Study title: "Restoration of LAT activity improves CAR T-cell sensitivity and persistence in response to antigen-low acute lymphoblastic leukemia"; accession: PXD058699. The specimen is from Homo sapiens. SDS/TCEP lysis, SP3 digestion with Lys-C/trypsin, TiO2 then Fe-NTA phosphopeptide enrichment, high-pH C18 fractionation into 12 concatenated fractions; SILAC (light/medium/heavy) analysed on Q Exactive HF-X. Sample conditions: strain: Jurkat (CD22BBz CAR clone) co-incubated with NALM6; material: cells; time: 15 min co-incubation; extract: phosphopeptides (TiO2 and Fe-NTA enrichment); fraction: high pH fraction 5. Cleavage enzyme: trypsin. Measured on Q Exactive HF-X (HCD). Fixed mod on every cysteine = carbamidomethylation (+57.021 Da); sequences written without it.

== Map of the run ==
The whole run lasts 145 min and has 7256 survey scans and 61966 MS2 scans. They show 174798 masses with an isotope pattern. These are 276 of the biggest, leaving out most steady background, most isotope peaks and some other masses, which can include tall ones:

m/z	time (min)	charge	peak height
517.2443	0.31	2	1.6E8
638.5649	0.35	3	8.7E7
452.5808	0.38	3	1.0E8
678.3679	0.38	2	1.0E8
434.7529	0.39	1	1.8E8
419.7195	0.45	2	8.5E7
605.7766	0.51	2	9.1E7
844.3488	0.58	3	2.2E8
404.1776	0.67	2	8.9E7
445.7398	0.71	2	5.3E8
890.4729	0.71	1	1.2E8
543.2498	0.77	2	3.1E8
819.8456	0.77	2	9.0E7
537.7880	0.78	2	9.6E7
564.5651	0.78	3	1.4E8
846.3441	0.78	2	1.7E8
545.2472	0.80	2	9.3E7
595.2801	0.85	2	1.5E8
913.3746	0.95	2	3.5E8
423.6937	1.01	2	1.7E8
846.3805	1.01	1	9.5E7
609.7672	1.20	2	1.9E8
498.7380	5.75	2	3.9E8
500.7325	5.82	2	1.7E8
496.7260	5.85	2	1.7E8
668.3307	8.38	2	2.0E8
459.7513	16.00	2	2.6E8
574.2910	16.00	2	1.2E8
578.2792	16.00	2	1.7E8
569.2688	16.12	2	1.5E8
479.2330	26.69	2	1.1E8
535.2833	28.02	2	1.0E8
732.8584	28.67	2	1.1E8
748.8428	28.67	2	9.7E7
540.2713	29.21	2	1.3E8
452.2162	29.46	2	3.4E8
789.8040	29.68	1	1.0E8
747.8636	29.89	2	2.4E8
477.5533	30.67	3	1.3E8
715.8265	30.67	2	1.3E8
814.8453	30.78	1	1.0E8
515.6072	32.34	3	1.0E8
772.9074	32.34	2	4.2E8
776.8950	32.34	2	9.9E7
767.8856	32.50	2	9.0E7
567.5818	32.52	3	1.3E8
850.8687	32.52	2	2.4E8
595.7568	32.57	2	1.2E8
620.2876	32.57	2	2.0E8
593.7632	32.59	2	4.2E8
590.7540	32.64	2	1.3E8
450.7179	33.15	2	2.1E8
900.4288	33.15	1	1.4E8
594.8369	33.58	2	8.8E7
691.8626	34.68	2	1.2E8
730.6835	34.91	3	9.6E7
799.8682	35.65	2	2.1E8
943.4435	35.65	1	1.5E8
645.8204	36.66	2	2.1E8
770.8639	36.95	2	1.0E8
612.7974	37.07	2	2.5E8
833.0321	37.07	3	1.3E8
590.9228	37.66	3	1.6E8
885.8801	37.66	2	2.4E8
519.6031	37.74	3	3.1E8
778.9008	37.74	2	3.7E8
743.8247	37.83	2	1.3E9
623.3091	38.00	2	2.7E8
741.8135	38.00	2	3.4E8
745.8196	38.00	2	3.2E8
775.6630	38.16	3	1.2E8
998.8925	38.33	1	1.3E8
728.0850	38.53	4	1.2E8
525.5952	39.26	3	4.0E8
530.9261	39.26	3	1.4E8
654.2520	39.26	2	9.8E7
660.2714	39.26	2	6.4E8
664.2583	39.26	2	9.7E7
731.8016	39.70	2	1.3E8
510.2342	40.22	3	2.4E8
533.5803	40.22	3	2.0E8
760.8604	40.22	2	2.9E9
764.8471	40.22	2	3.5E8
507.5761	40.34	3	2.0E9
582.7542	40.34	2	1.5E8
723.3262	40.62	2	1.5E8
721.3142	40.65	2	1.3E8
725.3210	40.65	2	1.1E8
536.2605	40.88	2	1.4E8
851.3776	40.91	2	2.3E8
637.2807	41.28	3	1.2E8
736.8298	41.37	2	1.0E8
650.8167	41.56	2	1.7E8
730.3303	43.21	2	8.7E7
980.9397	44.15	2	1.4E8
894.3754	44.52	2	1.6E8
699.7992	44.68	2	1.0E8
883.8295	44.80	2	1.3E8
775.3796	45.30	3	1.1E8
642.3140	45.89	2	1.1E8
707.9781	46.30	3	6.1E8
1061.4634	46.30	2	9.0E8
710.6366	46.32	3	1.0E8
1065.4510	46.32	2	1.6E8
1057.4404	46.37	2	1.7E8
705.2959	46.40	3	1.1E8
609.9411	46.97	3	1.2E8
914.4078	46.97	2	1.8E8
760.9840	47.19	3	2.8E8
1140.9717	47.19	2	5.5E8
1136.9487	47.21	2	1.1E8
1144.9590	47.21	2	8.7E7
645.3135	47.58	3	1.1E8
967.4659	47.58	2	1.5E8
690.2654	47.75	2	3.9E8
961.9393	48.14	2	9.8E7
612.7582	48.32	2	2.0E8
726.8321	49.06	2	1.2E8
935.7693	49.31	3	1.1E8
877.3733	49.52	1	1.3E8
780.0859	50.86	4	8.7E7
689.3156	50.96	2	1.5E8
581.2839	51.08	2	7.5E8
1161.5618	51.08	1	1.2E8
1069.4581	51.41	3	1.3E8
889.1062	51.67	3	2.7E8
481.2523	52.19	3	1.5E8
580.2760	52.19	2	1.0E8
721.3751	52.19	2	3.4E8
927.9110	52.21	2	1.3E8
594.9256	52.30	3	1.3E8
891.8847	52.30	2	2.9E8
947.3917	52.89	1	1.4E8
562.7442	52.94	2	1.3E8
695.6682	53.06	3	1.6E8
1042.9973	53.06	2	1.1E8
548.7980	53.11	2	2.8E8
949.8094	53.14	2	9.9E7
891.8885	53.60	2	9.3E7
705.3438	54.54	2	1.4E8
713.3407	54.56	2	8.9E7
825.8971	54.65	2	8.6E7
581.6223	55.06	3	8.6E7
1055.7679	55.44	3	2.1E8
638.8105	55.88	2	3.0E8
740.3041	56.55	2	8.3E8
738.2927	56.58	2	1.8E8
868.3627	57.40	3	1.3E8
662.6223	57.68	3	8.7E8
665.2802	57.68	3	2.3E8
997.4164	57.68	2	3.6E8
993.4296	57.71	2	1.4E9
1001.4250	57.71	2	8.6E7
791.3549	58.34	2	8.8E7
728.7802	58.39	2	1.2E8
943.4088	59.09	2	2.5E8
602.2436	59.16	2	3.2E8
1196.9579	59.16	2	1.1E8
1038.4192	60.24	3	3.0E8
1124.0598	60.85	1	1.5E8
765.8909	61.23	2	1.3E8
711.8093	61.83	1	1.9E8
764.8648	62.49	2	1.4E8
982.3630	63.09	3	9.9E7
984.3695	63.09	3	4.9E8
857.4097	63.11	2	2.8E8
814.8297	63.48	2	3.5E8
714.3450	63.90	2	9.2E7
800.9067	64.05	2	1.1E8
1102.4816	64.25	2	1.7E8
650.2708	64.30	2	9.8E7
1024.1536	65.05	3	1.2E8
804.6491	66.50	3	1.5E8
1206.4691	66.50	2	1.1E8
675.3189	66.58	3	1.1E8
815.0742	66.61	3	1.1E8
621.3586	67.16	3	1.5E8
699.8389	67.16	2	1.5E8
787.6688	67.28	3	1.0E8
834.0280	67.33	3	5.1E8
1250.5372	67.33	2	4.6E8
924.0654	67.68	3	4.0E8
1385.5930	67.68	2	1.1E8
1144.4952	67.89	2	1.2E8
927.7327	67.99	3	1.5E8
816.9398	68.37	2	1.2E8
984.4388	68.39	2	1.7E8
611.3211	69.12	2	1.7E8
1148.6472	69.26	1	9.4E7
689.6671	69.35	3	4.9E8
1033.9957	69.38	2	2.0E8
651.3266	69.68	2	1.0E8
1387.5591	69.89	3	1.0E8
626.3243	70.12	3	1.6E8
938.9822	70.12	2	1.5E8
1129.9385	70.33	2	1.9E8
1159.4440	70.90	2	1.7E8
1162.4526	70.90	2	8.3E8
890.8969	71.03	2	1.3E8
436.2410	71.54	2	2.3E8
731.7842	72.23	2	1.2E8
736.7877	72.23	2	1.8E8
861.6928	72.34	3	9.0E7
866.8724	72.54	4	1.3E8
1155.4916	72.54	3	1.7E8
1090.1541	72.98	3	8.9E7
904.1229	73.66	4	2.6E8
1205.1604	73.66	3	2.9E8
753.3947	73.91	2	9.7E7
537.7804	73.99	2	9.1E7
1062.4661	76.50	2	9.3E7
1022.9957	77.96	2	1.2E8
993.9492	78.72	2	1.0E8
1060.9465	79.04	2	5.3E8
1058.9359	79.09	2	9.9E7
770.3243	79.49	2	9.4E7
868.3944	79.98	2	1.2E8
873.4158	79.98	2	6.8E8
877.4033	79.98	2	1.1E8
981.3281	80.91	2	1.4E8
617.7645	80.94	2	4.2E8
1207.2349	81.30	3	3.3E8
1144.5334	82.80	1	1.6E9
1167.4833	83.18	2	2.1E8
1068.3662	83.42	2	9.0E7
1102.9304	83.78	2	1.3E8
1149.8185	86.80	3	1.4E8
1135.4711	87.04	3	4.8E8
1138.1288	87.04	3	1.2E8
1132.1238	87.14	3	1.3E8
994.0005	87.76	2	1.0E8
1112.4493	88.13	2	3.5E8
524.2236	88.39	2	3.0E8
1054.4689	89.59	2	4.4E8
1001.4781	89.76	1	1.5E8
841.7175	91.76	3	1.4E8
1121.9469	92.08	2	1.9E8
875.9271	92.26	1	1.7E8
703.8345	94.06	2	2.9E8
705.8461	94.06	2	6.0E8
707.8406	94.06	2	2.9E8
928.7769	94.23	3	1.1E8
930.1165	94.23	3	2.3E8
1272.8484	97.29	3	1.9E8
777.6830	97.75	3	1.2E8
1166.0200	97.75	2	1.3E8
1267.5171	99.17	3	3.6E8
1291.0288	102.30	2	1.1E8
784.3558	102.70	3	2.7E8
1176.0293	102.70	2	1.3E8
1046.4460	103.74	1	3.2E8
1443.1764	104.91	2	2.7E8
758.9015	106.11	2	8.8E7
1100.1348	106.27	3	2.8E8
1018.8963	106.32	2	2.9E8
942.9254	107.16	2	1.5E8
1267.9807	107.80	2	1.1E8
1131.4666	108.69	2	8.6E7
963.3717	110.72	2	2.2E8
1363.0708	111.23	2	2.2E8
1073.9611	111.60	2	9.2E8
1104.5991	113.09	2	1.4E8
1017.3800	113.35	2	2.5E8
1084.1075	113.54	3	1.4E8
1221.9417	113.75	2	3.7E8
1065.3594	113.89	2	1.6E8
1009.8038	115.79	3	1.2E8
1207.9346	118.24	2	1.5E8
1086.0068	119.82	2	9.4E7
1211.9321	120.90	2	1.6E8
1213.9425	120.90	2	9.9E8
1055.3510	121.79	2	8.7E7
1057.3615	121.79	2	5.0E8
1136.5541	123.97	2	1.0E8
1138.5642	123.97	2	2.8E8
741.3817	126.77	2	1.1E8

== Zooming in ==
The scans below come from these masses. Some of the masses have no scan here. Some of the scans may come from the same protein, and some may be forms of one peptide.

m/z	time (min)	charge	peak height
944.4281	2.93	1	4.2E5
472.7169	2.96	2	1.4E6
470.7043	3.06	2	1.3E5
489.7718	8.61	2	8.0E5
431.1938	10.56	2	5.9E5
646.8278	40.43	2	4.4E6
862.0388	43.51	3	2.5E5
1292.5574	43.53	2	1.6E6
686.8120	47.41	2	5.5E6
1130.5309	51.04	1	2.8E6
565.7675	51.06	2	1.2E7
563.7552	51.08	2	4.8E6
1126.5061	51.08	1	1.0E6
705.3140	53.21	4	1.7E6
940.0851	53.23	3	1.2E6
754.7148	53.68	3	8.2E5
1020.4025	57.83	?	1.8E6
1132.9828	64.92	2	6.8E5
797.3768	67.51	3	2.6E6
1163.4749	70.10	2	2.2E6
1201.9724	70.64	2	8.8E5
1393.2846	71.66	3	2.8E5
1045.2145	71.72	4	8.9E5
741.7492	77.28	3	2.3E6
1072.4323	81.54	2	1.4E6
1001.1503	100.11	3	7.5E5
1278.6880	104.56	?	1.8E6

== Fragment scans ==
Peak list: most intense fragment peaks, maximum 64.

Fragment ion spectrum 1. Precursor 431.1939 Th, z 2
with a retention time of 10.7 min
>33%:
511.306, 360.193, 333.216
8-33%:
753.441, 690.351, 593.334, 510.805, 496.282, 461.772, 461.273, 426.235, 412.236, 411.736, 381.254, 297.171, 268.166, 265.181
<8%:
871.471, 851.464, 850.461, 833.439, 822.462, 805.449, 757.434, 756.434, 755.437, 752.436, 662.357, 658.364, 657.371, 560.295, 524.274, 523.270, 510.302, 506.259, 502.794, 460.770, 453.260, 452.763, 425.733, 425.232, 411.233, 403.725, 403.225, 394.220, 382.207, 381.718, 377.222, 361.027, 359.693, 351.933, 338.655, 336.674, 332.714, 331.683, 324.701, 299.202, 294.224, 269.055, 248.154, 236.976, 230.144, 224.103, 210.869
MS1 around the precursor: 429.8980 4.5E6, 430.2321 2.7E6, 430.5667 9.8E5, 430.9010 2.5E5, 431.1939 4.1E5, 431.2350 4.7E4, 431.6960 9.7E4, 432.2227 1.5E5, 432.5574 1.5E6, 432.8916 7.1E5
Fragment matches: y2 +LR[Label:13C(6)] (294.224) | y3 +S (381.254) | y4 +D (496.282) | y5 +P (593.334) | y5(2+) (297.171) | b2 +TS[Phospho] (269.055) | y6-98 (662.357) | y6-98(2+) (331.683) | prec-98(2+) (382.207)
Sequences that fit:
* TS[Phospho]PDSLR[Label:13C(6)], 95%

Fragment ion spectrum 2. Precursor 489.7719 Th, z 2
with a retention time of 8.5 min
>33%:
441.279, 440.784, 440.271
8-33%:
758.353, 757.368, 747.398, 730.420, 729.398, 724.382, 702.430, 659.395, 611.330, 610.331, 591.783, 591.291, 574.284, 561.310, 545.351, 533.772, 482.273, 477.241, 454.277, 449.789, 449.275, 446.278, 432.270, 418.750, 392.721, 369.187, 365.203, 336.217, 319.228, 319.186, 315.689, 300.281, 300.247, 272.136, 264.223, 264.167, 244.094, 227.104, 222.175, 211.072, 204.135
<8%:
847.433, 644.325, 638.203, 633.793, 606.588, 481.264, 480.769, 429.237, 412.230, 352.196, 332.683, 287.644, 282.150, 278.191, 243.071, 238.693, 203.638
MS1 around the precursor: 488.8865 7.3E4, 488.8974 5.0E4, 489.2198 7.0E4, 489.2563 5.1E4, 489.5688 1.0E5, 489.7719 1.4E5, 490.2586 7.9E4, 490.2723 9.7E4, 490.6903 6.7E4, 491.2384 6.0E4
Fragment matches: y2 +AK[Label:2H(4)] (222.175) | y3 +N (336.217) | y6 +S[Phospho]LL (729.398) | y6(2+) (365.203) | b6 (757.368) | b3-98 (319.186) | b4-98 (432.270) | b5-98 (545.351) | b6-98 (659.395) | b7-98 (730.420) | prec-98(2+) (440.784) | prec-18(2+) (480.769) | prec-17(2+) (481.264)
Sequences that fit:
* R[Label:13C(6)]SS[Phospho]LLNAK[Label:2H(4)], 55%
* R[Label:13C(6)]S[Phospho]SLLNAK[Label:2H(4)], 35%
* R[Label:13C(6)]SS[Phospho]ILNAK[Label:2H(4)], 5%

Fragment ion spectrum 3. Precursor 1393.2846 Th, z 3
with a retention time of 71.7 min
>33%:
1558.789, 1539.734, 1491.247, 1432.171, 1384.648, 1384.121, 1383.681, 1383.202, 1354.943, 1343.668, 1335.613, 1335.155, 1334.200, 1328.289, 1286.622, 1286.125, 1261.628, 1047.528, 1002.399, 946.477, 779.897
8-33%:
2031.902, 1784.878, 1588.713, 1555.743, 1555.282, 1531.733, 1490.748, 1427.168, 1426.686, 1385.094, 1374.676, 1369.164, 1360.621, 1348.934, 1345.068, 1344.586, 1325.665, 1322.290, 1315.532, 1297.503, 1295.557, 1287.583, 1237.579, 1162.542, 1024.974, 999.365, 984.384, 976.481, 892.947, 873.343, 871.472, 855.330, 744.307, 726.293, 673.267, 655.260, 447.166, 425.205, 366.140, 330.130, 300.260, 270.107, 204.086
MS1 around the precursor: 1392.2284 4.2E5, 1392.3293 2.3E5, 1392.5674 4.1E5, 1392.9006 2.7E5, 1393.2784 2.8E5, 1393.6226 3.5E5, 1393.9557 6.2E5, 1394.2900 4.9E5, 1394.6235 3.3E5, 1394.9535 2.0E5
Fragment matches: y9 (946.477) | y10 +T (1047.528) | y11 +D (1162.542) | y12 +V (1261.628) | y15 +PTV (1558.789) | y15(2+) (779.897) | y17 +PE (1784.878) | y17(2+) (892.947) | y19(2+) +PS[Phospho] (1024.974) | y26(2+) (1432.171) | y29(2+) +PES (1588.713) | b3 +EEA (330.130) | b6 +LDD (673.267) | b7 +A (744.307) | b8 +E (873.343) | b9 +E (1002.399) | b12 +PES (1315.532) | y13-17 (1343.668) | y23-98(2+) (1237.579) | y24-98(2+) (1286.125) | y26-98(2+) (1383.202) | y27-98(2+) (1426.686) | y29-98(2+) (1539.734) | b4-18 (425.205) | b6-18 (655.260) | b7-18 (726.293) | b8-18 (855.330) | b9-18 (984.384) | b12-18 (1297.503) | b19-98 (2031.902) | prec-98(3+) (1360.621) | y24-98(2+) isotope (1286.622)
Sequences that fit:
* EEALDDAEEPESPPPPPR[Label:13C(6)]S[Phospho]PS[Phospho]PEPTVVDTPSHASQSAR[Label:13C(6)], 90%

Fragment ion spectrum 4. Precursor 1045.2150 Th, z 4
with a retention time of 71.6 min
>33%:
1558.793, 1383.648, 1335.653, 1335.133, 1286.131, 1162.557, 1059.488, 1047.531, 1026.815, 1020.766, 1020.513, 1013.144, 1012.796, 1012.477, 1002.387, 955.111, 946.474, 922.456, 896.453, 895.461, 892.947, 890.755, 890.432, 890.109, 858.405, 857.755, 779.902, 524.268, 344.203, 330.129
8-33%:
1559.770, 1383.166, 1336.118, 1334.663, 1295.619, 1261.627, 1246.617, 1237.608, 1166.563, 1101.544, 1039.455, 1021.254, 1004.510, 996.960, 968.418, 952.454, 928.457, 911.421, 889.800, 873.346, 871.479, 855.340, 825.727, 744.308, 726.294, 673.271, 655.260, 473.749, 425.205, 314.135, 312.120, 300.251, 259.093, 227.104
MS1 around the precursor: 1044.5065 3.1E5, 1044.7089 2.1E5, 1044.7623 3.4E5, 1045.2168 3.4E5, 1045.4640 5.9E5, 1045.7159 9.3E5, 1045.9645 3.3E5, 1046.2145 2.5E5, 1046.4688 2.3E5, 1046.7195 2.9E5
Same neutral mass as scan 3, in a different charge state and at about the same time. The peaks in common include that scan's b9, y9, y10, y11, y12, y15, y15(2+) and y17(2+).
Fragment matches: y9 (946.474) | y9(2+) (473.749) | y10 +T (1047.531) | y10(2+) (524.268) | y11 +D (1162.557) | y12 +V (1261.627) | y15 +PTV (1558.793) | y15(2+) (779.902) | y17(2+) +PE (892.947) | y24(2+) (1335.133) | y25(2+) +P (1383.648) | y26(3+) +P (955.111) | y29(3+) +PES (1059.488) | b2 +EE (259.093) | b3 +A (330.129) | b6 +LDD (673.271) | b7 +A (744.308) | b8 +E (873.346) | b9 +E (1002.387) | y9-18 (928.457) | y23-98(2+) (1237.608) | y24-98(2+) (1286.131) | y25-98(2+) (1334.663) | y26-98(2+) (1383.166) | b3-18 (312.120) | b4-18 (425.205) | b6-18 (655.260) | b7-18 (726.294) | b8-18 (855.340) | internal EP (227.104) | internal PES (314.135)
Sequences that fit:
* EEALDDAEEPESPPPPPR[Label:13C(6)]S[Phospho]PS[Phospho]PEPTVVDTPSHASQSAR[Label:13C(6)], 90%

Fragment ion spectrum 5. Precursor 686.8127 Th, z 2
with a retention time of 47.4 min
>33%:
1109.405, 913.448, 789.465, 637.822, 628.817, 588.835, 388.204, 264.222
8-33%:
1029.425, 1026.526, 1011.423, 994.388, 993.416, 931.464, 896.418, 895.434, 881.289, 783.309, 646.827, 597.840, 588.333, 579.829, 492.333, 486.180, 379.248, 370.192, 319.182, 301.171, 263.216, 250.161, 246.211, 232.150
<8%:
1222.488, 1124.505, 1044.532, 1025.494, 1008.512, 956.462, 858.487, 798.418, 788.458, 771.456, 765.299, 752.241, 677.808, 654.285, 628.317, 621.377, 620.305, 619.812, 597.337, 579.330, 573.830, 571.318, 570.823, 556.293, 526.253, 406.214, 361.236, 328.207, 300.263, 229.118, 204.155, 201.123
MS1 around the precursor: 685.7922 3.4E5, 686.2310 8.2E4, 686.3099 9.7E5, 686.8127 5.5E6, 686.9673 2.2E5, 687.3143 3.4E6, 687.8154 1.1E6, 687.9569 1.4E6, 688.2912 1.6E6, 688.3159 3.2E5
Fragment matches: y2 +LK[Label:2H(4)] (264.222) | y3 +D (379.248) | y4 +L (492.333) | y5 +E (621.377) | y7 +PA (789.465) | y8 +S[Phospho] (956.462) | b2 +R[Label:13C(6)]S (250.161) | b6 (752.241) | b7 +E (881.289) | b9 +LD (1109.405) | b10 +L (1222.488) | y2-18 (246.211) | y3-18 (361.236) | y7-18 (771.456) | y8-98 (858.487) | y9-98 (1025.494) | b2-18 (232.150) | b3-98 (319.182) | b4-98 (486.180) | b7-98 (783.309) | b9-98 (1011.423) | b10-98 (1124.505) | prec-98(2+) (637.822) | prec-18(2+) (677.808) | internal LD-28 (201.123) | internal LD (229.118) | internal PAELD (526.253)
Sequences that fit:
* R[Label:13C(6)]SS[Phospho]S[Phospho]PAELDLK[Label:2H(4)], 70%
* R[Label:13C(6)]S[Phospho]SS[Phospho]PAELDLK[Label:2H(4)], 25%
The peaks do not settle the modification site.

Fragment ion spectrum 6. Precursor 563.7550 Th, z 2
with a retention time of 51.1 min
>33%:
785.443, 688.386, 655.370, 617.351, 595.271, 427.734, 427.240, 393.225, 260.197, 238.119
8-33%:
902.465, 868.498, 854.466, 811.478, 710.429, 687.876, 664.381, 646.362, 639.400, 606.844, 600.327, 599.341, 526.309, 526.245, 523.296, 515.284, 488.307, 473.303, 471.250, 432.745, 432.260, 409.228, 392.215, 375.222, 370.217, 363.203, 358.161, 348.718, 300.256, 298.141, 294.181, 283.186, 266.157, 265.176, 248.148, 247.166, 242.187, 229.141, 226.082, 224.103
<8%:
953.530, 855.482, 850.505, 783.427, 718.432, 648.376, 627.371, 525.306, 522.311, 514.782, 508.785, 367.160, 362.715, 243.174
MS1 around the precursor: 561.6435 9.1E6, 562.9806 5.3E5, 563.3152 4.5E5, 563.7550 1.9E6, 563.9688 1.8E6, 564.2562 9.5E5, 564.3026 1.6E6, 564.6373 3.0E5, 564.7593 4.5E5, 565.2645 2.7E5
Fragment matches: y2 +LK (260.197) | y3 +D (375.222) | y4 +L (488.307) | y5 +E (617.351) | y6 +A (688.386) | y7 +P (785.443) | y7(2+) (393.225) | y2-18 (242.187) | y2-17 (243.174) | y5-18 (599.341) | y5-17 (600.327) | y8-98 (854.466) | y8-98(2+) (427.734) | y9-98(2+) (471.250) | internal PAE (298.141) | internal ELD (358.161)
Sequences that fit:
* SSS[Phospho]PAELDLK, 95%

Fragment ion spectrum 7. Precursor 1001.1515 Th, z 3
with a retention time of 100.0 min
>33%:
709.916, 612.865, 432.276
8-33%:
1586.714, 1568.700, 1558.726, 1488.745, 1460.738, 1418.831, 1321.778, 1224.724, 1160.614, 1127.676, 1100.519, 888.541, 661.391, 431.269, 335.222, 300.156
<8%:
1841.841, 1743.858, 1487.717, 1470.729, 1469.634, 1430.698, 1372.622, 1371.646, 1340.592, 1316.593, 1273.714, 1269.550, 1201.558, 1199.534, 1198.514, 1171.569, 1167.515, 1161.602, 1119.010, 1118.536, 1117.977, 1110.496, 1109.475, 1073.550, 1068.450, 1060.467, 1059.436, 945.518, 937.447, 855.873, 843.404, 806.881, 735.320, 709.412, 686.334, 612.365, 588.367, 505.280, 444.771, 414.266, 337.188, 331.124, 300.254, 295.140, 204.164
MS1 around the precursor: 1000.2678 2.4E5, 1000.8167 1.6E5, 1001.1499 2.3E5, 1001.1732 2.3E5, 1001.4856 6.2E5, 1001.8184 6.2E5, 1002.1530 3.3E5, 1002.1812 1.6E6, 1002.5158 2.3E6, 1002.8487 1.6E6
Fragment matches: y3 +PSK[Label:2H(4)] (335.222) | y4 +P (432.276) | y6 +GV (588.367) | y9 +DLE (945.518) | y11 +SQ (1160.614) | y12 +I (1273.714) | b4 (505.280) | b11 (1198.514) | b12 +A (1269.550) | b13 +A (1340.592) | b14 +E (1469.634) | b14(2+) (735.320) | b18 (1841.841) | y4-18 (414.266) | b8-98 (843.404) | b12-98 (1171.569) | b14-98 (1371.646) | b14-98(2+) (686.334) | b17-18(2+) (855.873) | b18-98 (1743.858) | internal LEG (300.156) | internal SQD (331.124)
Sequences that fit:
* VDR[Label:13C(6)]QPS[Phospho]GDSGLAAETSAISQDLEGVPPSK[Label:2H(4)], 65%
* VDR[Label:13C(6)]QPSGDS[Phospho]GLAAETSAISQDLEGVPPSK[Label:2H(4)], 25%
The peaks do not settle the modification site.

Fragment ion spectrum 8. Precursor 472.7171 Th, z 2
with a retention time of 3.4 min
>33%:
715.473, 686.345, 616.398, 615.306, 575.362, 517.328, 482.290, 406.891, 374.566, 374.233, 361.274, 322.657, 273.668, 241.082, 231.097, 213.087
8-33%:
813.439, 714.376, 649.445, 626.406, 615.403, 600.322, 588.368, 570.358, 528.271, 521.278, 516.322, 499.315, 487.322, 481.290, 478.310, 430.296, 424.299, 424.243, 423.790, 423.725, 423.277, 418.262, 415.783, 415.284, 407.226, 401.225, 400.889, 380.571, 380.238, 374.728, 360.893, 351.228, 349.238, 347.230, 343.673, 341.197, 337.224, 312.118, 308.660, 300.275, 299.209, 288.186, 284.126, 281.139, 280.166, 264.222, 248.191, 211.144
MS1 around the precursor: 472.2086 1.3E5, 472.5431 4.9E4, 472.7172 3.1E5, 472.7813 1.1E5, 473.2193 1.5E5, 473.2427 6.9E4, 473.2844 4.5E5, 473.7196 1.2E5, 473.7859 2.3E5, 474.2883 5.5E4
Fragment matches: y2 +LK[Label:2H(4)] (264.222) | y3 +P (361.274) | y4 +S[Phospho] (528.271) | y5 +S (615.306) | y6 +A (686.345) | y6(2+) (343.673) | y4-98 (430.296) | y5-98 (517.328) | y6-98 (588.368) | b2-18 (241.082) | b3-18 (312.118) | a2 (231.097) | prec-98(2+) (423.725)
Sequences that fit:
* EEASS[Phospho]PLK[Label:2H(4)], 98%

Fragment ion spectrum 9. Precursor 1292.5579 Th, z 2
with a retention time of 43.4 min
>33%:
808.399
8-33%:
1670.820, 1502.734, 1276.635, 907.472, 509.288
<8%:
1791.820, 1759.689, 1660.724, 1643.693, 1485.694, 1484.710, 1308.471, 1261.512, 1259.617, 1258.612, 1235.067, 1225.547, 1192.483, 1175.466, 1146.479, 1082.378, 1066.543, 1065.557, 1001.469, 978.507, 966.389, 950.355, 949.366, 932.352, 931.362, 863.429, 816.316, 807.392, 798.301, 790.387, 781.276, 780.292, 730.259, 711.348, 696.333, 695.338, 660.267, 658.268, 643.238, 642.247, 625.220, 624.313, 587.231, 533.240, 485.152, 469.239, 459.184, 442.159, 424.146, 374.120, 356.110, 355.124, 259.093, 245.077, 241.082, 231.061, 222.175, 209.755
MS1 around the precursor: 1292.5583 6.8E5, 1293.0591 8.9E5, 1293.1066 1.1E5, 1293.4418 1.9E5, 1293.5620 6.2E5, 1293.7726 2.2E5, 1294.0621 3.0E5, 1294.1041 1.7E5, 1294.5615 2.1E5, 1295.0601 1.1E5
Fragment matches: y2 +AK[Label:2H(4)] (222.175) | y5 +GTE (509.288) | y6 +D (624.313) | y7 +S (711.348) | y8 +P (808.399) | y9 +V (907.472) | y10 +A (978.507) | y13 +PNS (1276.635) | y15 +PE (1502.734) | y17 +PA (1670.820) | b4 (459.184) | b6 +SN (660.267) | b10 (1082.378) | b12 +PE (1308.471) | y8-18 (790.387) | y13-18 (1258.612) | y13-17 (1259.617) | y15-18 (1484.710) | y15-17 (1485.694) | b2-17 (241.082) | b3-17 (355.124) | b4-17 (442.159) | b6-18 (642.247) | b6-17 (643.238) | b7-17 (730.259) | b8-98 (816.316) | b17-17 (1759.689) | internal PNSAV (469.239) | internal PSDGTE (587.231)
Sequences that fit:
* QENSSNSS[Phospho]PAPEPNSAVPSDGTEAK[Label:2H(4)], 95%

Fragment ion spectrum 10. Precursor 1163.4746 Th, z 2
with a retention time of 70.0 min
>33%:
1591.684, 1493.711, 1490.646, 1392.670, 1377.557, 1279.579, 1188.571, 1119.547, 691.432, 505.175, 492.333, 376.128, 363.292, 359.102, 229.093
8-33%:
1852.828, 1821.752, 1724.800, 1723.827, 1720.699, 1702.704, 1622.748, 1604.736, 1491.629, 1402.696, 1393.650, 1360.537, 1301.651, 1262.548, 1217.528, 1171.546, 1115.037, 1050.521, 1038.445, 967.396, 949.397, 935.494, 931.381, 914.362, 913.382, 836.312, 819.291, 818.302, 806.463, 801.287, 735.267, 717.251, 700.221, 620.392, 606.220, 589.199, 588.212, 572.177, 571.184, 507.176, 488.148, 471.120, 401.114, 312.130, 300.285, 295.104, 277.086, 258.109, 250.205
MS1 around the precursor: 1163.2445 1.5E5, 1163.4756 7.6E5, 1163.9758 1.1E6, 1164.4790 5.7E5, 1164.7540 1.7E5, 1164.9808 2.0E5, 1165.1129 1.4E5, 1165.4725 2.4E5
Fragment matches: y2 +VK[Label:2H(4)] (250.205) | y3 +L (363.292) | y4 +E (492.333) | y5 +Q (620.392) | y6 +A (691.432) | y7 +D (806.463) | y8 +E (935.494) | y9 +D (1050.521) | y10 +S[Phospho] (1217.528) | y11 +C (1377.557) | y12 +L (1490.646) | y13 +T (1591.684) | y14 +E (1720.699) | y15 +T (1821.752) | b2 +NN (229.093) | b3 +M[Oxidation] (376.128) | b4 +E (505.175) | b5 +T (606.220) | b6 +E (735.267) | b7 +T (836.312) | b8 +L (949.397) | y10-98 (1119.547) | y11-98 (1279.579) | y11-17 (1360.537) | y12-98 (1392.670) | y13-98 (1493.711) | y14-98 (1622.748) | y14-18 (1702.704) | y15-98 (1723.827) | y16-98 (1852.828) | y16-17(2+) (967.396) | b3-64 (312.130) | b3-17 (359.102) | b4-17 (488.148) | b5-18 (588.212) | b5-17 (589.199) | b6-18 (717.251) | b7-18 (818.302) | b7-17 (819.291) | b8-18 (931.381) | internal QE (258.109) | internal M[Oxidation]E (277.086) | internal M[Oxidation]ETE (507.176)
Sequences that fit:
* NNM[Oxidation]ETETLCS[Phospho]DEDAQELVK[Label:2H(4)], 99%

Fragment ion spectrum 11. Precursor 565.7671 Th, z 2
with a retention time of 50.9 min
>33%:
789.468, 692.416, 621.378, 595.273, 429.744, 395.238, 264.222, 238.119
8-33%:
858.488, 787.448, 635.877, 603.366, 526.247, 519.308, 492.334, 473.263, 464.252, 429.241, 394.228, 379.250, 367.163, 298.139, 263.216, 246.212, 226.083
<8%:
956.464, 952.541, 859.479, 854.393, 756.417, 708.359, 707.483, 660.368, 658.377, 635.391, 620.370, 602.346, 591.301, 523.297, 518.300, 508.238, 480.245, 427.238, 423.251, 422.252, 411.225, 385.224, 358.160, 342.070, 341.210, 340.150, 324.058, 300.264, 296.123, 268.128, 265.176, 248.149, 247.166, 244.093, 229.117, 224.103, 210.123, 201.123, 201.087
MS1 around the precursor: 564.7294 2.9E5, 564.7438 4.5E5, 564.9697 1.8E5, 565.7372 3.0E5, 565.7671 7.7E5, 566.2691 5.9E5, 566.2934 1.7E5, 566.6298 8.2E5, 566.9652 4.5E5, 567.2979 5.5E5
Relative to scan 6, the neutral mass is about 4.02 Da heavier. Moved by the same mass: scan 6's y2 to 264.222, y3 to 379.250, y4 to 492.334, y5 to 621.378, y6 to 692.416.
Fragment matches: y2 +LK[Label:2H(4)] (264.222) | y3 +D (379.250) | y4 +L (492.334) | y5 +E (621.378) | y6 +A (692.416) | y7 +P (789.468) | y7(2+) (395.238) | y8 +S[Phospho] (956.464) | b3 +SSS[Phospho] (342.070) | y2-18 (246.212) | y5-18 (603.366) | y8-98 (858.488) | y8-98(2+) (429.744) | y9-98(2+) (473.263) | b3-98 (244.093) | b3-18 (324.058) | internal AE (201.087) | internal LD-28 (201.123) | internal LD (229.117) | internal PAE (298.139) | internal ELD-18 (340.150) | internal ELD (358.160) | internal PAEL (411.225)
Sequences that fit:
* SSS[Phospho]PAELDLK[Label:2H(4)], 98%

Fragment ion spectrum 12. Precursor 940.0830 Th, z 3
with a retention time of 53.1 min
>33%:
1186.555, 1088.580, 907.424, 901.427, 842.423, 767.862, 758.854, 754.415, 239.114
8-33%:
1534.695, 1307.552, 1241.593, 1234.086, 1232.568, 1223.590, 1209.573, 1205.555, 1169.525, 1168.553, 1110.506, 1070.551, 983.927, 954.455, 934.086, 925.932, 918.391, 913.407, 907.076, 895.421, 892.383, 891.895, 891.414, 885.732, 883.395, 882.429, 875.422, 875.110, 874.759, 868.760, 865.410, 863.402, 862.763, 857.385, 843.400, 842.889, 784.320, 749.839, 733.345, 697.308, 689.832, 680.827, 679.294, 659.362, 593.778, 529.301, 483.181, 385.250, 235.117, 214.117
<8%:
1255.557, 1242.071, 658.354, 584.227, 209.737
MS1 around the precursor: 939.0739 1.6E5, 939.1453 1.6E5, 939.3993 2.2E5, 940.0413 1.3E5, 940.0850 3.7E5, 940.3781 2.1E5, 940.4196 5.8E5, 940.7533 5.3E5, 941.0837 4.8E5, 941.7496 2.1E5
Fragment matches: y3 +PHK[Label:2H(4)] (385.250) | y5 +GS (529.301) | y7 +PQ (754.415) | y11 (1186.555) | y11(2+) (593.778) | y22(2+) (1168.553) | b2 +HT (239.114) | b4 +ED (483.181) | b5 +T (584.227) | b6 +I (697.308) | b9 +SVA (954.455) | b12 +SSL (1241.593) | b13(2+) +H (689.832) | b14(2+) +S (733.345) | y11-98 (1088.580) | y11-17 (1169.525) | y12-98 (1255.557) | b6-18 (679.294) | b8-18 (865.410) | b11-18 (1110.506) | b12-18 (1223.590) | b13-18(2+) (680.827) | b15-98 (1534.695) | b15-98(2+) (767.862) | b19-98(2+) (983.927) | prec-98(3+) (907.424) | prec-18(3+) (934.086) | internal PH (235.117)
Sequences that fit:
* HTEDTISVASSLHSS[Phospho]PPAS[Phospho]PQGSPHK[Label:2H(4)], 90%

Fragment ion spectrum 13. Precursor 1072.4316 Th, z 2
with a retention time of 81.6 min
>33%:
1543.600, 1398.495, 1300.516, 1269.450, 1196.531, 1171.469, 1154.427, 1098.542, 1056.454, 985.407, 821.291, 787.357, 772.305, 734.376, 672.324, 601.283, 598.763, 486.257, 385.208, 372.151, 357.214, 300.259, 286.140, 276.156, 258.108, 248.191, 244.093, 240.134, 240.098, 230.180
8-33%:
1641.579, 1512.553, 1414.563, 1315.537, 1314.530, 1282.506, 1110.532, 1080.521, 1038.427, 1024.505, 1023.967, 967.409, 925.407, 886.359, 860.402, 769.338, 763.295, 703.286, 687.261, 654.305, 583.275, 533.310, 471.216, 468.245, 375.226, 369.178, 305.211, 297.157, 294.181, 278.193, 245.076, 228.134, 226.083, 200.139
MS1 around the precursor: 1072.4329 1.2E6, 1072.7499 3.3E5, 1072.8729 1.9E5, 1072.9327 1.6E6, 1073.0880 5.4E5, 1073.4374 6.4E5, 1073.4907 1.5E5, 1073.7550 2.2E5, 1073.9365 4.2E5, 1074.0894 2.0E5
Fragment matches: y3 +SAV (276.156) | y4 +V (375.226) | y14 (1543.600) | b3 +LGD (286.140) | b4 +V (385.208) | b5 +T (486.257) | b6 +D (601.283) | b7 +A (672.324) | b8 +D (787.357) | b11 +S[Phospho]EA (1154.427) | b12 +D (1269.450) | b13 +E (1398.495) | b14 +N (1512.553) | b15 +E (1641.579) | y4-18 (357.214) | b5-18 (468.245) | b6-18 (583.275) | b7-18 (654.305) | b8-18 (769.338) | b10-98 (985.407) | b11-98 (1056.454) | b12-98 (1171.469) | b13-98 (1300.516) | b14-98 (1414.563) | internal QV-28 (200.139) | internal EN-18 (226.083) | internal QV (228.134) | internal EQ-18 (240.098) | internal EN (244.093) | internal DE (245.076) | internal EQ (258.108) | internal NEQ (372.151)
Sequences that fit:
* LGDVTDADS[Phospho]EADENEQVSAV, 98%

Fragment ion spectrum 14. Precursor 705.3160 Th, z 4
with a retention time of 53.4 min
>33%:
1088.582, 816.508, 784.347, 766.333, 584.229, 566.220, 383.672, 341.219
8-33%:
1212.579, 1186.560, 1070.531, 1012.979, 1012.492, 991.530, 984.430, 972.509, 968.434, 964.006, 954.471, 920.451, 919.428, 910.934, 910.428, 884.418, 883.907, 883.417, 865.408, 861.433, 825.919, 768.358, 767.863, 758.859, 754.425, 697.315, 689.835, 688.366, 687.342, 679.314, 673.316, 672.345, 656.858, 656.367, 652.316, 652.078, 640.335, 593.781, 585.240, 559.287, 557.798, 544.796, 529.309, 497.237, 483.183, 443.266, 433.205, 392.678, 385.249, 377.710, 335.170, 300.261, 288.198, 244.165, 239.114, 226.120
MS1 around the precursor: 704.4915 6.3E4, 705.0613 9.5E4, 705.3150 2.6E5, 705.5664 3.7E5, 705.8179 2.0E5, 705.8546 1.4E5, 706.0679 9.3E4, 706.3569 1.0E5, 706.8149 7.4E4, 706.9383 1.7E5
The same neutral mass as scan 12, at another charge and at about the same time. The peaks in common include scan 12's b6, b9, b13(2+), y3, y5, y7, y11 and y11(2+).
Fragment matches: y2 +HK[Label:2H(4)] (288.198) | y3 +P (385.249) | y5 +GS (529.309) | y7 +PQ (754.425) | y7(2+) (377.710) | y11 (1186.560) | y11(2+) (593.781) | y18(2+) (968.434) | b2 +HT (239.114) | b4 +ED (483.183) | b5 +T (584.229) | b6 +I (697.315) | b7 +S (784.347) | b7(2+) (392.678) | b8 +V (883.417) | b9 +A (954.471) | b13(2+) (689.835) | y6-17 (640.335) | y10-98 (991.530) | y11-98 (1088.582) | y11-98(2+) (544.796) | y17-98(2+) (883.907) | y18-98(2+) (919.428) | y20-98(2+) (1012.492) | b5-18 (566.220) | b6-18 (679.314) | b7-18 (766.333) | b7-18(2+) (383.672) | b8-18 (865.408) | b8-18(2+) (433.205) | b15-98(2+) (767.863) | internal PQ (226.120) | b15-98(2+) isotope (768.358) | b8 isotope (884.418)
Sequences that fit:
* HTEDTISVASSLHSS[Phospho]PPAS[Phospho]PQGSPHK[Label:2H(4)], 70%
* HTEDTISVAS[Phospho]SLHSSPPAS[Phospho]PQGSPHK[Label:2H(4)], 10%
* HTEDTISVASS[Phospho]LHSSPPAS[Phospho]PQGSPHK[Label:2H(4)], 10%
* HTEDTISVASSLHS[Phospho]SPPAS[Phospho]PQGSPHK[Label:2H(4)], 5%
The peaks do not settle the modification site.

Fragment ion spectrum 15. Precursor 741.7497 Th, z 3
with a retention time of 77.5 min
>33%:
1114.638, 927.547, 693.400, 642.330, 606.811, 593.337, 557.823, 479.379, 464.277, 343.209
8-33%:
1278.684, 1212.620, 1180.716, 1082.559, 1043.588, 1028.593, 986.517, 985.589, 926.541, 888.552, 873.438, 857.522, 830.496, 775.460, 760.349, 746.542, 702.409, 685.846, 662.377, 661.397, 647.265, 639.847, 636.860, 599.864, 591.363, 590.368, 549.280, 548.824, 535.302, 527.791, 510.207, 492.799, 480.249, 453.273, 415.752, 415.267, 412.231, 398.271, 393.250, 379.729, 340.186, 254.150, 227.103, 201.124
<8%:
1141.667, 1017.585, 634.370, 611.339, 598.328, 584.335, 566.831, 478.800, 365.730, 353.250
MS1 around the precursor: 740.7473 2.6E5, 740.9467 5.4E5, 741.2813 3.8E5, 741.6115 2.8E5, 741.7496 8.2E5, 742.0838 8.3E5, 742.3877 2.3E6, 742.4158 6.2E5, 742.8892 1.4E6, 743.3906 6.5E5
Fragment matches: y5 (535.302) | y6 +V (634.370) | y8 +PV (830.496) | y8(2+) (415.752) | y9 +P (927.547) | y9(2+) (464.277) | y10 +T (1028.593) | y11 +L (1141.667) | b9 (1082.559) | b10(2+) +L (598.328) | b5-98 (590.368) | b9-98(2+) (492.799) | b11-18 (1278.684) | b11-98(2+) (599.864) | b11-18(2+) (639.847) | internal PPVV (393.250)
Sequences that fit:
* K[Label:2H(4)]R[Label:13C(6)]PES[Phospho]PPSILTPPVVPTADK[Label:2H(4)], 85%
* K[Label:2H(4)]R[Label:13C(6)]PESPPS[Phospho]ILTPPVVPTADK[Label:2H(4)], 5%
The peaks do not settle the modification site.

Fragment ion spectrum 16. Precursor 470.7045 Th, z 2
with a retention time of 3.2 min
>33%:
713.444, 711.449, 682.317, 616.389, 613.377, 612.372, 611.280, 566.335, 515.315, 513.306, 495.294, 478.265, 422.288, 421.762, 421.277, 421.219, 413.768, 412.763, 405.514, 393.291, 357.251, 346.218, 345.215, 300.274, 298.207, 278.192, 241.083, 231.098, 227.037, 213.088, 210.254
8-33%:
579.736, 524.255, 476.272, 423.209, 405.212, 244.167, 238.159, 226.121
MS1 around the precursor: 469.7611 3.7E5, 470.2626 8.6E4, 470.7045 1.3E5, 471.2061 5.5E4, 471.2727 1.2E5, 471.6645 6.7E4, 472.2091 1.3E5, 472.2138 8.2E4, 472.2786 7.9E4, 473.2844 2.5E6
Compared with scan 8, the neutral mass is about 4.03 Da lighter. Moved by the same mass: scan 8's y3 to 357.251, y4 to 524.255, y5 to 611.280, y6 to 682.317.
Fragment matches: y3 +PLK (357.251) | y4 +S[Phospho] (524.255) | y5 +S (611.280) | y6 +A (682.317) | y5-98 (513.306) | b2-18 (241.083) | a2 (231.098)
Sequences that fit:
* EEASS[Phospho]PLK, 80%
* EEAS[Phospho]SPLK, 5%
* none of these, 15%
The peaks do not settle the modification site.

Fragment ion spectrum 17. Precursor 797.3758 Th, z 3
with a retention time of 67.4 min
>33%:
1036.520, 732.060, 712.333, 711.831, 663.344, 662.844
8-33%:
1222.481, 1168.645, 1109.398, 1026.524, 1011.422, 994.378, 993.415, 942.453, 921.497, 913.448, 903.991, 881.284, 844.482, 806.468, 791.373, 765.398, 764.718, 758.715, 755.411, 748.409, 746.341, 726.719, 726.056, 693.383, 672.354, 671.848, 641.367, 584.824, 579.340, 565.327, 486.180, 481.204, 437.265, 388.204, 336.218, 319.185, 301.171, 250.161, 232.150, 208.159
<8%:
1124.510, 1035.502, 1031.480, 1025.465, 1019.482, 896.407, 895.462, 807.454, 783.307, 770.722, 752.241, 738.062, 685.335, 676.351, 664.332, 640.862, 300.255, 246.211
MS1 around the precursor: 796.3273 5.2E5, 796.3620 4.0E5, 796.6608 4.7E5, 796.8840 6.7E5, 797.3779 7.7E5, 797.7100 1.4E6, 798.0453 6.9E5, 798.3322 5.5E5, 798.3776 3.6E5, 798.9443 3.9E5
Fragment matches: y2 +GK[Label:2H(4)] (208.159) | y3 +Q (336.218) | y4 +T (437.265) | y5 +Q (565.327) | y6 +Q (693.383) | y7 +L (806.468) | y8 +D (921.497) | y9 +D (1036.520) | y10 +K[Label:2H(4)] (1168.645) | y10(2+) (584.824) | y11(2+) +L (641.367) | y13(2+) +LD (755.411) | y16(2+) +PAE (903.991) | b2 +R[Label:13C(6)]S (250.161) | b6 (752.241) | b7 +E (881.284) | b8 +L (994.378) | b9 +D (1109.398) | b10 +L (1222.481) | y6-17 (676.351) | y9-17 (1019.482) | y16-17(2+) (895.462) | b2-18 (232.150) | b3-98 (319.185) | b4-98 (486.180) | b7-98 (783.307) | b8-98 (896.407) | b9-98 (1011.422) | b10-98 (1124.510) | prec-98(3+) (764.718) | prec-18(3+) (791.373) | internal LK[Label:2H(4)] (246.211)
Sequences that fit:
* R[Label:13C(6)]SS[Phospho]S[Phospho]PAELDLK[Label:2H(4)]DDLQQTQGK[Label:2H(4)], 55%
* R[Label:13C(6)]S[Phospho]SS[Phospho]PAELDLK[Label:2H(4)]DDLQQTQGK[Label:2H(4)], 40%
The peaks do not settle the modification site.

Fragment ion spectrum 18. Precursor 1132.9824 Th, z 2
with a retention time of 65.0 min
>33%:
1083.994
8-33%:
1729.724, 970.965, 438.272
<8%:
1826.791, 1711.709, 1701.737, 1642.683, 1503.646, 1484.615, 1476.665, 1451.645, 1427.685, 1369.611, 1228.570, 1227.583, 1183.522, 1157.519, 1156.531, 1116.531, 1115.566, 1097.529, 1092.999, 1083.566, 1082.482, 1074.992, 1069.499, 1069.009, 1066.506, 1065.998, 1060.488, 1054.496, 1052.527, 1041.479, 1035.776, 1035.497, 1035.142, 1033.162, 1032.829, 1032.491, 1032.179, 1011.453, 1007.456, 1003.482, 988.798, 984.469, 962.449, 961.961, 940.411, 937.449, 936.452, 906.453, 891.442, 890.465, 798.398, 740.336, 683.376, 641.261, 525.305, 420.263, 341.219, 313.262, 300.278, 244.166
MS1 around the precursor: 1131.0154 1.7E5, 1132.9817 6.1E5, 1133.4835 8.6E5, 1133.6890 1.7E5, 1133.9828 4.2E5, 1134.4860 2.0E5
Fragment matches: y2 +PK (244.166) | y3 +P (341.219) | y4 +P (438.272) | y5 +S (525.305) | y7 +AS (683.376) | y8 +D (798.398) | y10 +GE (984.469) | y12 +AT (1156.531) | y13 +A (1227.583) | y15 +AE (1427.685) | y18(2+) +REV (906.453) | y19(2+) +E (970.965) | b11(2+) (641.261) | y4-18 (420.263) | y19-18(2+) (961.961) | y19-17(2+) (962.449) | b6-98 (740.336) | b8-98 (940.411) | b9-98 (1011.453) | b10-98 (1082.482) | b11-98 (1183.522) | b13-98 (1369.611) | b14-98 (1484.615) | b16-98 (1642.683) | b17-98 (1729.724) | b18-98 (1826.791) | prec-98(2+) (1083.994)
Sequences that fit:
* [Acetyl]-S[Phospho]DEREVAEAATGEDASSPPPK, 99%

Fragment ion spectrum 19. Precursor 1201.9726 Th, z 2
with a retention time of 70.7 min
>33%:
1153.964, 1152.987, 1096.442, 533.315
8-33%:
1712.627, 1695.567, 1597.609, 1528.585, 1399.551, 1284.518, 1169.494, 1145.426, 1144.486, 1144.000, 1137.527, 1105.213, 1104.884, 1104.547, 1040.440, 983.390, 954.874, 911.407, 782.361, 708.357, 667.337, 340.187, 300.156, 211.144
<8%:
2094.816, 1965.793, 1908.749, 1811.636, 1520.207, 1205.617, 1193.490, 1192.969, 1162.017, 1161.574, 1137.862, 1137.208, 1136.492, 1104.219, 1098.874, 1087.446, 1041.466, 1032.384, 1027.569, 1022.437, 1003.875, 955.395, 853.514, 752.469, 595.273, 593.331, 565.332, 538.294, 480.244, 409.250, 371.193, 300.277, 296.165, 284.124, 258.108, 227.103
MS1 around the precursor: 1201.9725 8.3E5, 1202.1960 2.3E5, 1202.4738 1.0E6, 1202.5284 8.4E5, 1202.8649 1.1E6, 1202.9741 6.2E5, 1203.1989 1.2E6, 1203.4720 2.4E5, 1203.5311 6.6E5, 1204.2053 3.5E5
Fragment matches: y2 +DR[Label:13C(6)] (296.165) | y3 +I (409.250) | y4 +E (538.294) | y5 +E (667.337) | y6 +D (782.361) | y7 +E (911.407) | y8 +E (1040.440) | y9 +E (1169.494) | y10 +D (1284.518) | y11 +D (1399.551) | y12 +E (1528.585) | y13 +S[Phospho] (1695.567) | y16(2+) +PVD (1003.875) | y17(2+) +G (1032.384) | y19(2+) +PE (1145.426) | b2 +LP (211.144) | b3 +E (340.187) | b6 +GPV (593.331) | b7 +D (708.357) | y8-18 (1022.437) | y13-98 (1597.609) | y14-98 (1712.627) | y16-98 (1908.749) | y16-98(2+) (954.874) | y17-98 (1965.793) | y17-98(2+) (983.390) | y18-98 (2094.816) | y19-98(2+) (1096.442) | b11-98 (1136.492) | a6 (565.332) | prec-98(2+) (1152.987) | prec-18(2+) (1192.969) | internal PE (227.103) | internal PEG (284.124) | internal PEGPV (480.244) | internal PEGPVD (595.273)
Sequences that fit:
* LPEGPVDS[Phospho]EDDEEEDEEIDR[Label:13C(6)], 99%

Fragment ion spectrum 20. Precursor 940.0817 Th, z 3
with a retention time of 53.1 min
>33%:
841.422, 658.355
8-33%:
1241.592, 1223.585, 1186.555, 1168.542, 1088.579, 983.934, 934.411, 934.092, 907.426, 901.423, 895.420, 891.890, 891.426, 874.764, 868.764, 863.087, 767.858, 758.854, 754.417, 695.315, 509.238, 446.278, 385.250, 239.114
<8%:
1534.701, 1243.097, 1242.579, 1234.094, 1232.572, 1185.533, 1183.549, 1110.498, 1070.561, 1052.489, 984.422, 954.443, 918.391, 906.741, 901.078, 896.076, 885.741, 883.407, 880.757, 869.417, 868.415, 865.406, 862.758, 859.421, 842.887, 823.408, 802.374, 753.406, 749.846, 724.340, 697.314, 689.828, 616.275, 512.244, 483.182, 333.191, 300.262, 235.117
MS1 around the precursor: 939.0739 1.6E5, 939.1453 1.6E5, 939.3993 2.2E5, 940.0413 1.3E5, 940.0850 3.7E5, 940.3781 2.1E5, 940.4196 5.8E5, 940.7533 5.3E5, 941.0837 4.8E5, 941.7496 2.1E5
Same precursor as scan 12 and at about the same time. The peaks in common include scan 12's b6, b9, b12, b13(2+), y3, y7, y11 and y22(2+).
Fragment matches: y3 +PHK[Label:2H(4)] (385.250) | y7 (754.417) | y11 (1186.555) | y22(2+) (1168.542) | b2 +HT (239.114) | b4 +ED (483.182) | b6 +TI (697.314) | b8 +SV (883.407) | b9 +A (954.443) | b12 +SSL (1241.592) | b13(2+) +H (689.828) | y11-98 (1088.579) | b8-18 (865.406) | b10-18(2+) (512.244) | b11-18 (1110.498) | b12-18 (1223.585) | b14-18(2+) (724.340) | b15-98 (1534.701) | b15-98(2+) (767.858) | b19-98(2+) (983.934) | prec-98(3+) (907.426) | prec-18(3+) (934.092) | prec-17(3+) (934.411)
Sequences that fit:
* HTEDTISVASSLHSS[Phospho]PPAS[Phospho]PQGSPHK[Label:2H(4)], 75%
* HTEDTISVASSLHS[Phospho]SPPAS[Phospho]PQGSPHK[Label:2H(4)], 10%
* none of these, 15%
The peaks do not settle the modification site.

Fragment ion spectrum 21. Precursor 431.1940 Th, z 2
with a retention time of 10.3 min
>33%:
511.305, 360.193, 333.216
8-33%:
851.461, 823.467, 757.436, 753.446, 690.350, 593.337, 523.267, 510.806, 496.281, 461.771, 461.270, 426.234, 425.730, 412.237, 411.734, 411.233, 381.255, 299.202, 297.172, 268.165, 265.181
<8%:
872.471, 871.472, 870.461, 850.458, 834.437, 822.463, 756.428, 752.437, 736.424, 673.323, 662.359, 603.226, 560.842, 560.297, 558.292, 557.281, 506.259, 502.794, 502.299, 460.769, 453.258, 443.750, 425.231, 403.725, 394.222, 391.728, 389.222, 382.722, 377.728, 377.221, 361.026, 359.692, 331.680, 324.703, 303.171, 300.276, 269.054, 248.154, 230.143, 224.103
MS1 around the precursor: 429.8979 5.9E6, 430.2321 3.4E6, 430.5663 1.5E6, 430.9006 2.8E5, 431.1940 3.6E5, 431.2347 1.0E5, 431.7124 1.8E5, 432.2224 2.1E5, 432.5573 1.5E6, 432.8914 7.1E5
Fragment matches: y3 +SLR[Label:13C(6)] (381.255) | y4 +D (496.281) | y5 +P (593.337) | y5(2+) (297.172) | b2 +TS[Phospho] (269.054) | y6-98 (662.359) | y6-98(2+) (331.680)
Sequences that fit:
* TS[Phospho]PDSLR[Label:13C(6)], 30%
* none of these, 70%

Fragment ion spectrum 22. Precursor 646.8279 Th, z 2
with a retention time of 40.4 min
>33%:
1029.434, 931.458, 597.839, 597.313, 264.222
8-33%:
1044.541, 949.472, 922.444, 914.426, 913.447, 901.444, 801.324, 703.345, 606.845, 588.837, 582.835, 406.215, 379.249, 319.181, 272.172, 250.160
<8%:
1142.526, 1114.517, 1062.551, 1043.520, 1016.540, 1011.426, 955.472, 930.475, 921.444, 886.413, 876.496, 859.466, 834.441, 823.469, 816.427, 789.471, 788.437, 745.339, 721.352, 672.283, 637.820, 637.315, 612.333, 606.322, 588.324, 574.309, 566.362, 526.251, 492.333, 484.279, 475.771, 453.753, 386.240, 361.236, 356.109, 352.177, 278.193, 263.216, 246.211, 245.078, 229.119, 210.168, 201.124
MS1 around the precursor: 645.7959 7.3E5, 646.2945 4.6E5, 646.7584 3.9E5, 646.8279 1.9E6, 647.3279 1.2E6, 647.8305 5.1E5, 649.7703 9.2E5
Compared with scan 11, this peptide measures about 162.12 Da heavier. The peaks in common include scan 11's y2, y3, y4 and y7.
Fragment matches: y2 +LK[Label:2H(4)] (264.222) | y3 +D (379.249) | y4 +L (492.333) | y7 +PAE (789.471) | y8 +S (876.496) | b2 +R[Label:13C(6)]S (250.160) | b6 (672.283) | b7 +E (801.324) | b9 +LD (1029.434) | b10 +L (1142.526) | y2-18 (246.211) | y3-18 (361.236) | y8-17 (859.466) | b3-98 (319.181) | b4-98 (406.215) | b6-98 (574.309) | b7-98 (703.345) | b7-98(2+) (352.177) | b8-98 (816.427) | b9-98 (931.458) | b9-18 (1011.426) | b10-98 (1044.541) | a10 (1114.517) | prec-98(2+) (597.839) | prec-18(2+) (637.820) | internal LD-28 (201.124) | internal LD (229.119) | internal PAELD (526.251)
Sequences that fit:
* R[Label:13C(6)]SS[Phospho]SPAELDLK[Label:2H(4)], 85%
* R[Label:13C(6)]SSS[Phospho]PAELDLK[Label:2H(4)], 10%
* R[Label:13C(6)]S[Phospho]SSPAELDLK[Label:2H(4)], 5%
The peaks do not settle the modification site.

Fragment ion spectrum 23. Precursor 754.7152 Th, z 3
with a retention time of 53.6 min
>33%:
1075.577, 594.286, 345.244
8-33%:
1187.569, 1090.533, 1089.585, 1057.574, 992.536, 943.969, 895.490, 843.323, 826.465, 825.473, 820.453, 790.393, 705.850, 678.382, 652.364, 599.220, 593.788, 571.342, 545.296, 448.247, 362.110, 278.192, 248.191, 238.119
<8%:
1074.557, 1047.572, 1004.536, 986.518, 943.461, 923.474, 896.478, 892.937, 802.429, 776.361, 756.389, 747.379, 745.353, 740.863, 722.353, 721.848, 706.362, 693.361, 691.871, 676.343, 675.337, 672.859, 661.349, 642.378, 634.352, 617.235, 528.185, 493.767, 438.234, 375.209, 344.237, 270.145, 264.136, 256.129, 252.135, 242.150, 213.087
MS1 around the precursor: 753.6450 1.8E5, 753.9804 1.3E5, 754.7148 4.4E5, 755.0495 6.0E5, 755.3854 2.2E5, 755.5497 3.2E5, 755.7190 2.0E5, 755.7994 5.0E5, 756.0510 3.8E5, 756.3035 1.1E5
Fragment matches: y2 +PK[Label:2H(4)] (248.191) | y3 +P (345.244) | y5 +PE (571.342) | y6 +A (642.378) | y8 +PS (826.465) | y11 +PPS[Phospho] (1187.569) | y11(2+) (594.286) | y14(2+) +PSA (721.848) | b6 (652.364) | b7(2+) +P (375.209) | b8 +A (820.453) | b10 +PS (1004.536) | b11 +A (1075.577) | y9-98 (895.490) | y9-98(2+) (448.247) | y10-98 (992.536) | y11-98 (1089.585) | y11-98(2+) (545.296) | y14-98(2+) (672.859) | b6-18 (634.352) | b10-18 (986.518) | b10-18(2+) (493.767) | b11-18 (1057.574) | internal APS-18 (238.119) | internal PTA-18 (252.135) | internal APS (256.129) | internal PTA (270.145) | internal PPS[Phospho] (362.110) | internal PTAPA (438.234) | internal PSAPPS[Phospho] (617.235) | y14(2+) isotope (722.353)
Sequences that fit:
* YSK[Label:2H(4)]PTAPAPSAPPS[Phospho]PSAPEPPK[Label:2H(4)], 98%

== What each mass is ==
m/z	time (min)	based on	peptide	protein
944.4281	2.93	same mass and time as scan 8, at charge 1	EEASS[Phospho]PLK[Label:2H(4)]	RERE
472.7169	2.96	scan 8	EEASS[Phospho]PLK[Label:2H(4)]	RERE
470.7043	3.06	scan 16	EEASS[Phospho]PLK (site uncertain)	RERE
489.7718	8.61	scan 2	R[Label:13C(6)]SS[Phospho]LLNAK[Label:2H(4)] (site uncertain)	RAPGEF6 (or a close relative)
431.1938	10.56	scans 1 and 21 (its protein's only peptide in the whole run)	TS[Phospho]PDSLR[Label:13C(6)]	MSI2 (or a close relative) (rests on one peptide)
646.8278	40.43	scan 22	R[Label:13C(6)]SS[Phospho]SPAELDLK[Label:2H(4)] (site uncertain)	RALGAPA2
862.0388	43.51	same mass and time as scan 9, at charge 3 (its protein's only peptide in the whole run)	QENSSNSS[Phospho]PAPEPNSAVPSDGTEAK[Label:2H(4)]	BCL7A (rests on one peptide)
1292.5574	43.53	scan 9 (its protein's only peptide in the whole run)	QENSSNSS[Phospho]PAPEPNSAVPSDGTEAK[Label:2H(4)]	BCL7A (rests on one peptide)
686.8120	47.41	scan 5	R[Label:13C(6)]SS[Phospho]S[Phospho]PAELDLK[Label:2H(4)] (site uncertain)	RALGAPA2
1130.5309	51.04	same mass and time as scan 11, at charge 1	SSS[Phospho]PAELDLK[Label:2H(4)]	RALGAPA2
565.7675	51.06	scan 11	SSS[Phospho]PAELDLK[Label:2H(4)]	RALGAPA2
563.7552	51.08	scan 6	SSS[Phospho]PAELDLK	RALGAPA2
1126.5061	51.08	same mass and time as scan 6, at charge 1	SSS[Phospho]PAELDLK	RALGAPA2
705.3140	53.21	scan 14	HTEDTISVASSLHSS[Phospho]PPAS[Phospho]PQGSPHK[Label:2H(4)] (site uncertain)	RAPGEF6
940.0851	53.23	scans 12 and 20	HTEDTISVASSLHSS[Phospho]PPAS[Phospho]PQGSPHK[Label:2H(4)]	RAPGEF6
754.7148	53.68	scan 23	YSK[Label:2H(4)]PTAPAPSAPPS[Phospho]PSAPEPPK[Label:2H(4)]	MLLT6
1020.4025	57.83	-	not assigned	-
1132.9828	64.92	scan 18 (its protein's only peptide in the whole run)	[Acetyl]-S[Phospho]DEREVAEAATGEDASSPPPK	VAT1 (rests on one peptide)
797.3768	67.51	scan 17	R[Label:13C(6)]SS[Phospho]S[Phospho]PAELDLK[Label:2H(4)]DDLQQTQGK[Label:2H(4)] (site uncertain)	RALGAPA2
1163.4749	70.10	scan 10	NNM[Oxidation]ETETLCS[Phospho]DEDAQELVK[Label:2H(4)]	RAPGEF6
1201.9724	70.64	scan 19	LPEGPVDS[Phospho]EDDEEEDEEIDR[Label:13C(6)]	RAPGEF6
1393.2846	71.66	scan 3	EEALDDAEEPESPPPPPR[Label:13C(6)]S[Phospho]PS[Phospho]PEPTVVDTPSHASQSAR[Label:13C(6)]	RERE
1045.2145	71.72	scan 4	EEALDDAEEPESPPPPPR[Label:13C(6)]S[Phospho]PS[Phospho]PEPTVVDTPSHASQSAR[Label:13C(6)]	RERE
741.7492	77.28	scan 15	K[Label:2H(4)]R[Label:13C(6)]PES[Phospho]PPSILTPPVVPTADK[Label:2H(4)] (site uncertain)	MLLT6
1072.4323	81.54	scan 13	LGDVTDADS[Phospho]EADENEQVSAV	RAPGEF6
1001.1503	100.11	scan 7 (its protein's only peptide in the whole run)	VDR[Label:13C(6)]QPS[Phospho]GDSGLAAETSAISQDLEGVPPSK[Label:2H(4)] (site uncertain)	BCL7A (rests on one peptide)
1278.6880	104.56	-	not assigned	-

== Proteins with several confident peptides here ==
- Scans 2, 10, 12, 13, 14, 19 and 20: 5 peptides of Rap guanine nucleotide exchange factor 6 (RAPGEF6, Q8TEU7). These scans cover residues 223-242, 832-850, 1092-1099, 1223-1248 and 1582-1601 of its 1601 residues. 1 of the peptides could also come from a close relative.
- Scans 3, 4, 8 and 16: 2 peptides of Arginine-glutamic acid dipeptide repeats protein (RERE, Q9P2R6). These scans cover residues 638-645 and 1095-1132 of its 1566 residues.
- Scans 5, 6, 11, 17 and 22: 3 peptides of Ral GTPase-activating protein subunit alpha-2 (RALGAPA2, Q2PPJ7). These scans cover residues 818-837 of its 1873 residues.
- Scans 7 and 9: 2 peptides of B-cell CLL/lymphoma 7 protein family member A (BCL7A, Q4VC05). These scans cover residues 107-131 and 168-196 of its 210 residues.
- Scans 15 and 23: 2 peptides of Protein AF-17 (MLLT6, P55198). These scans cover residues 254-273 and 369-390 of its 1093 residues.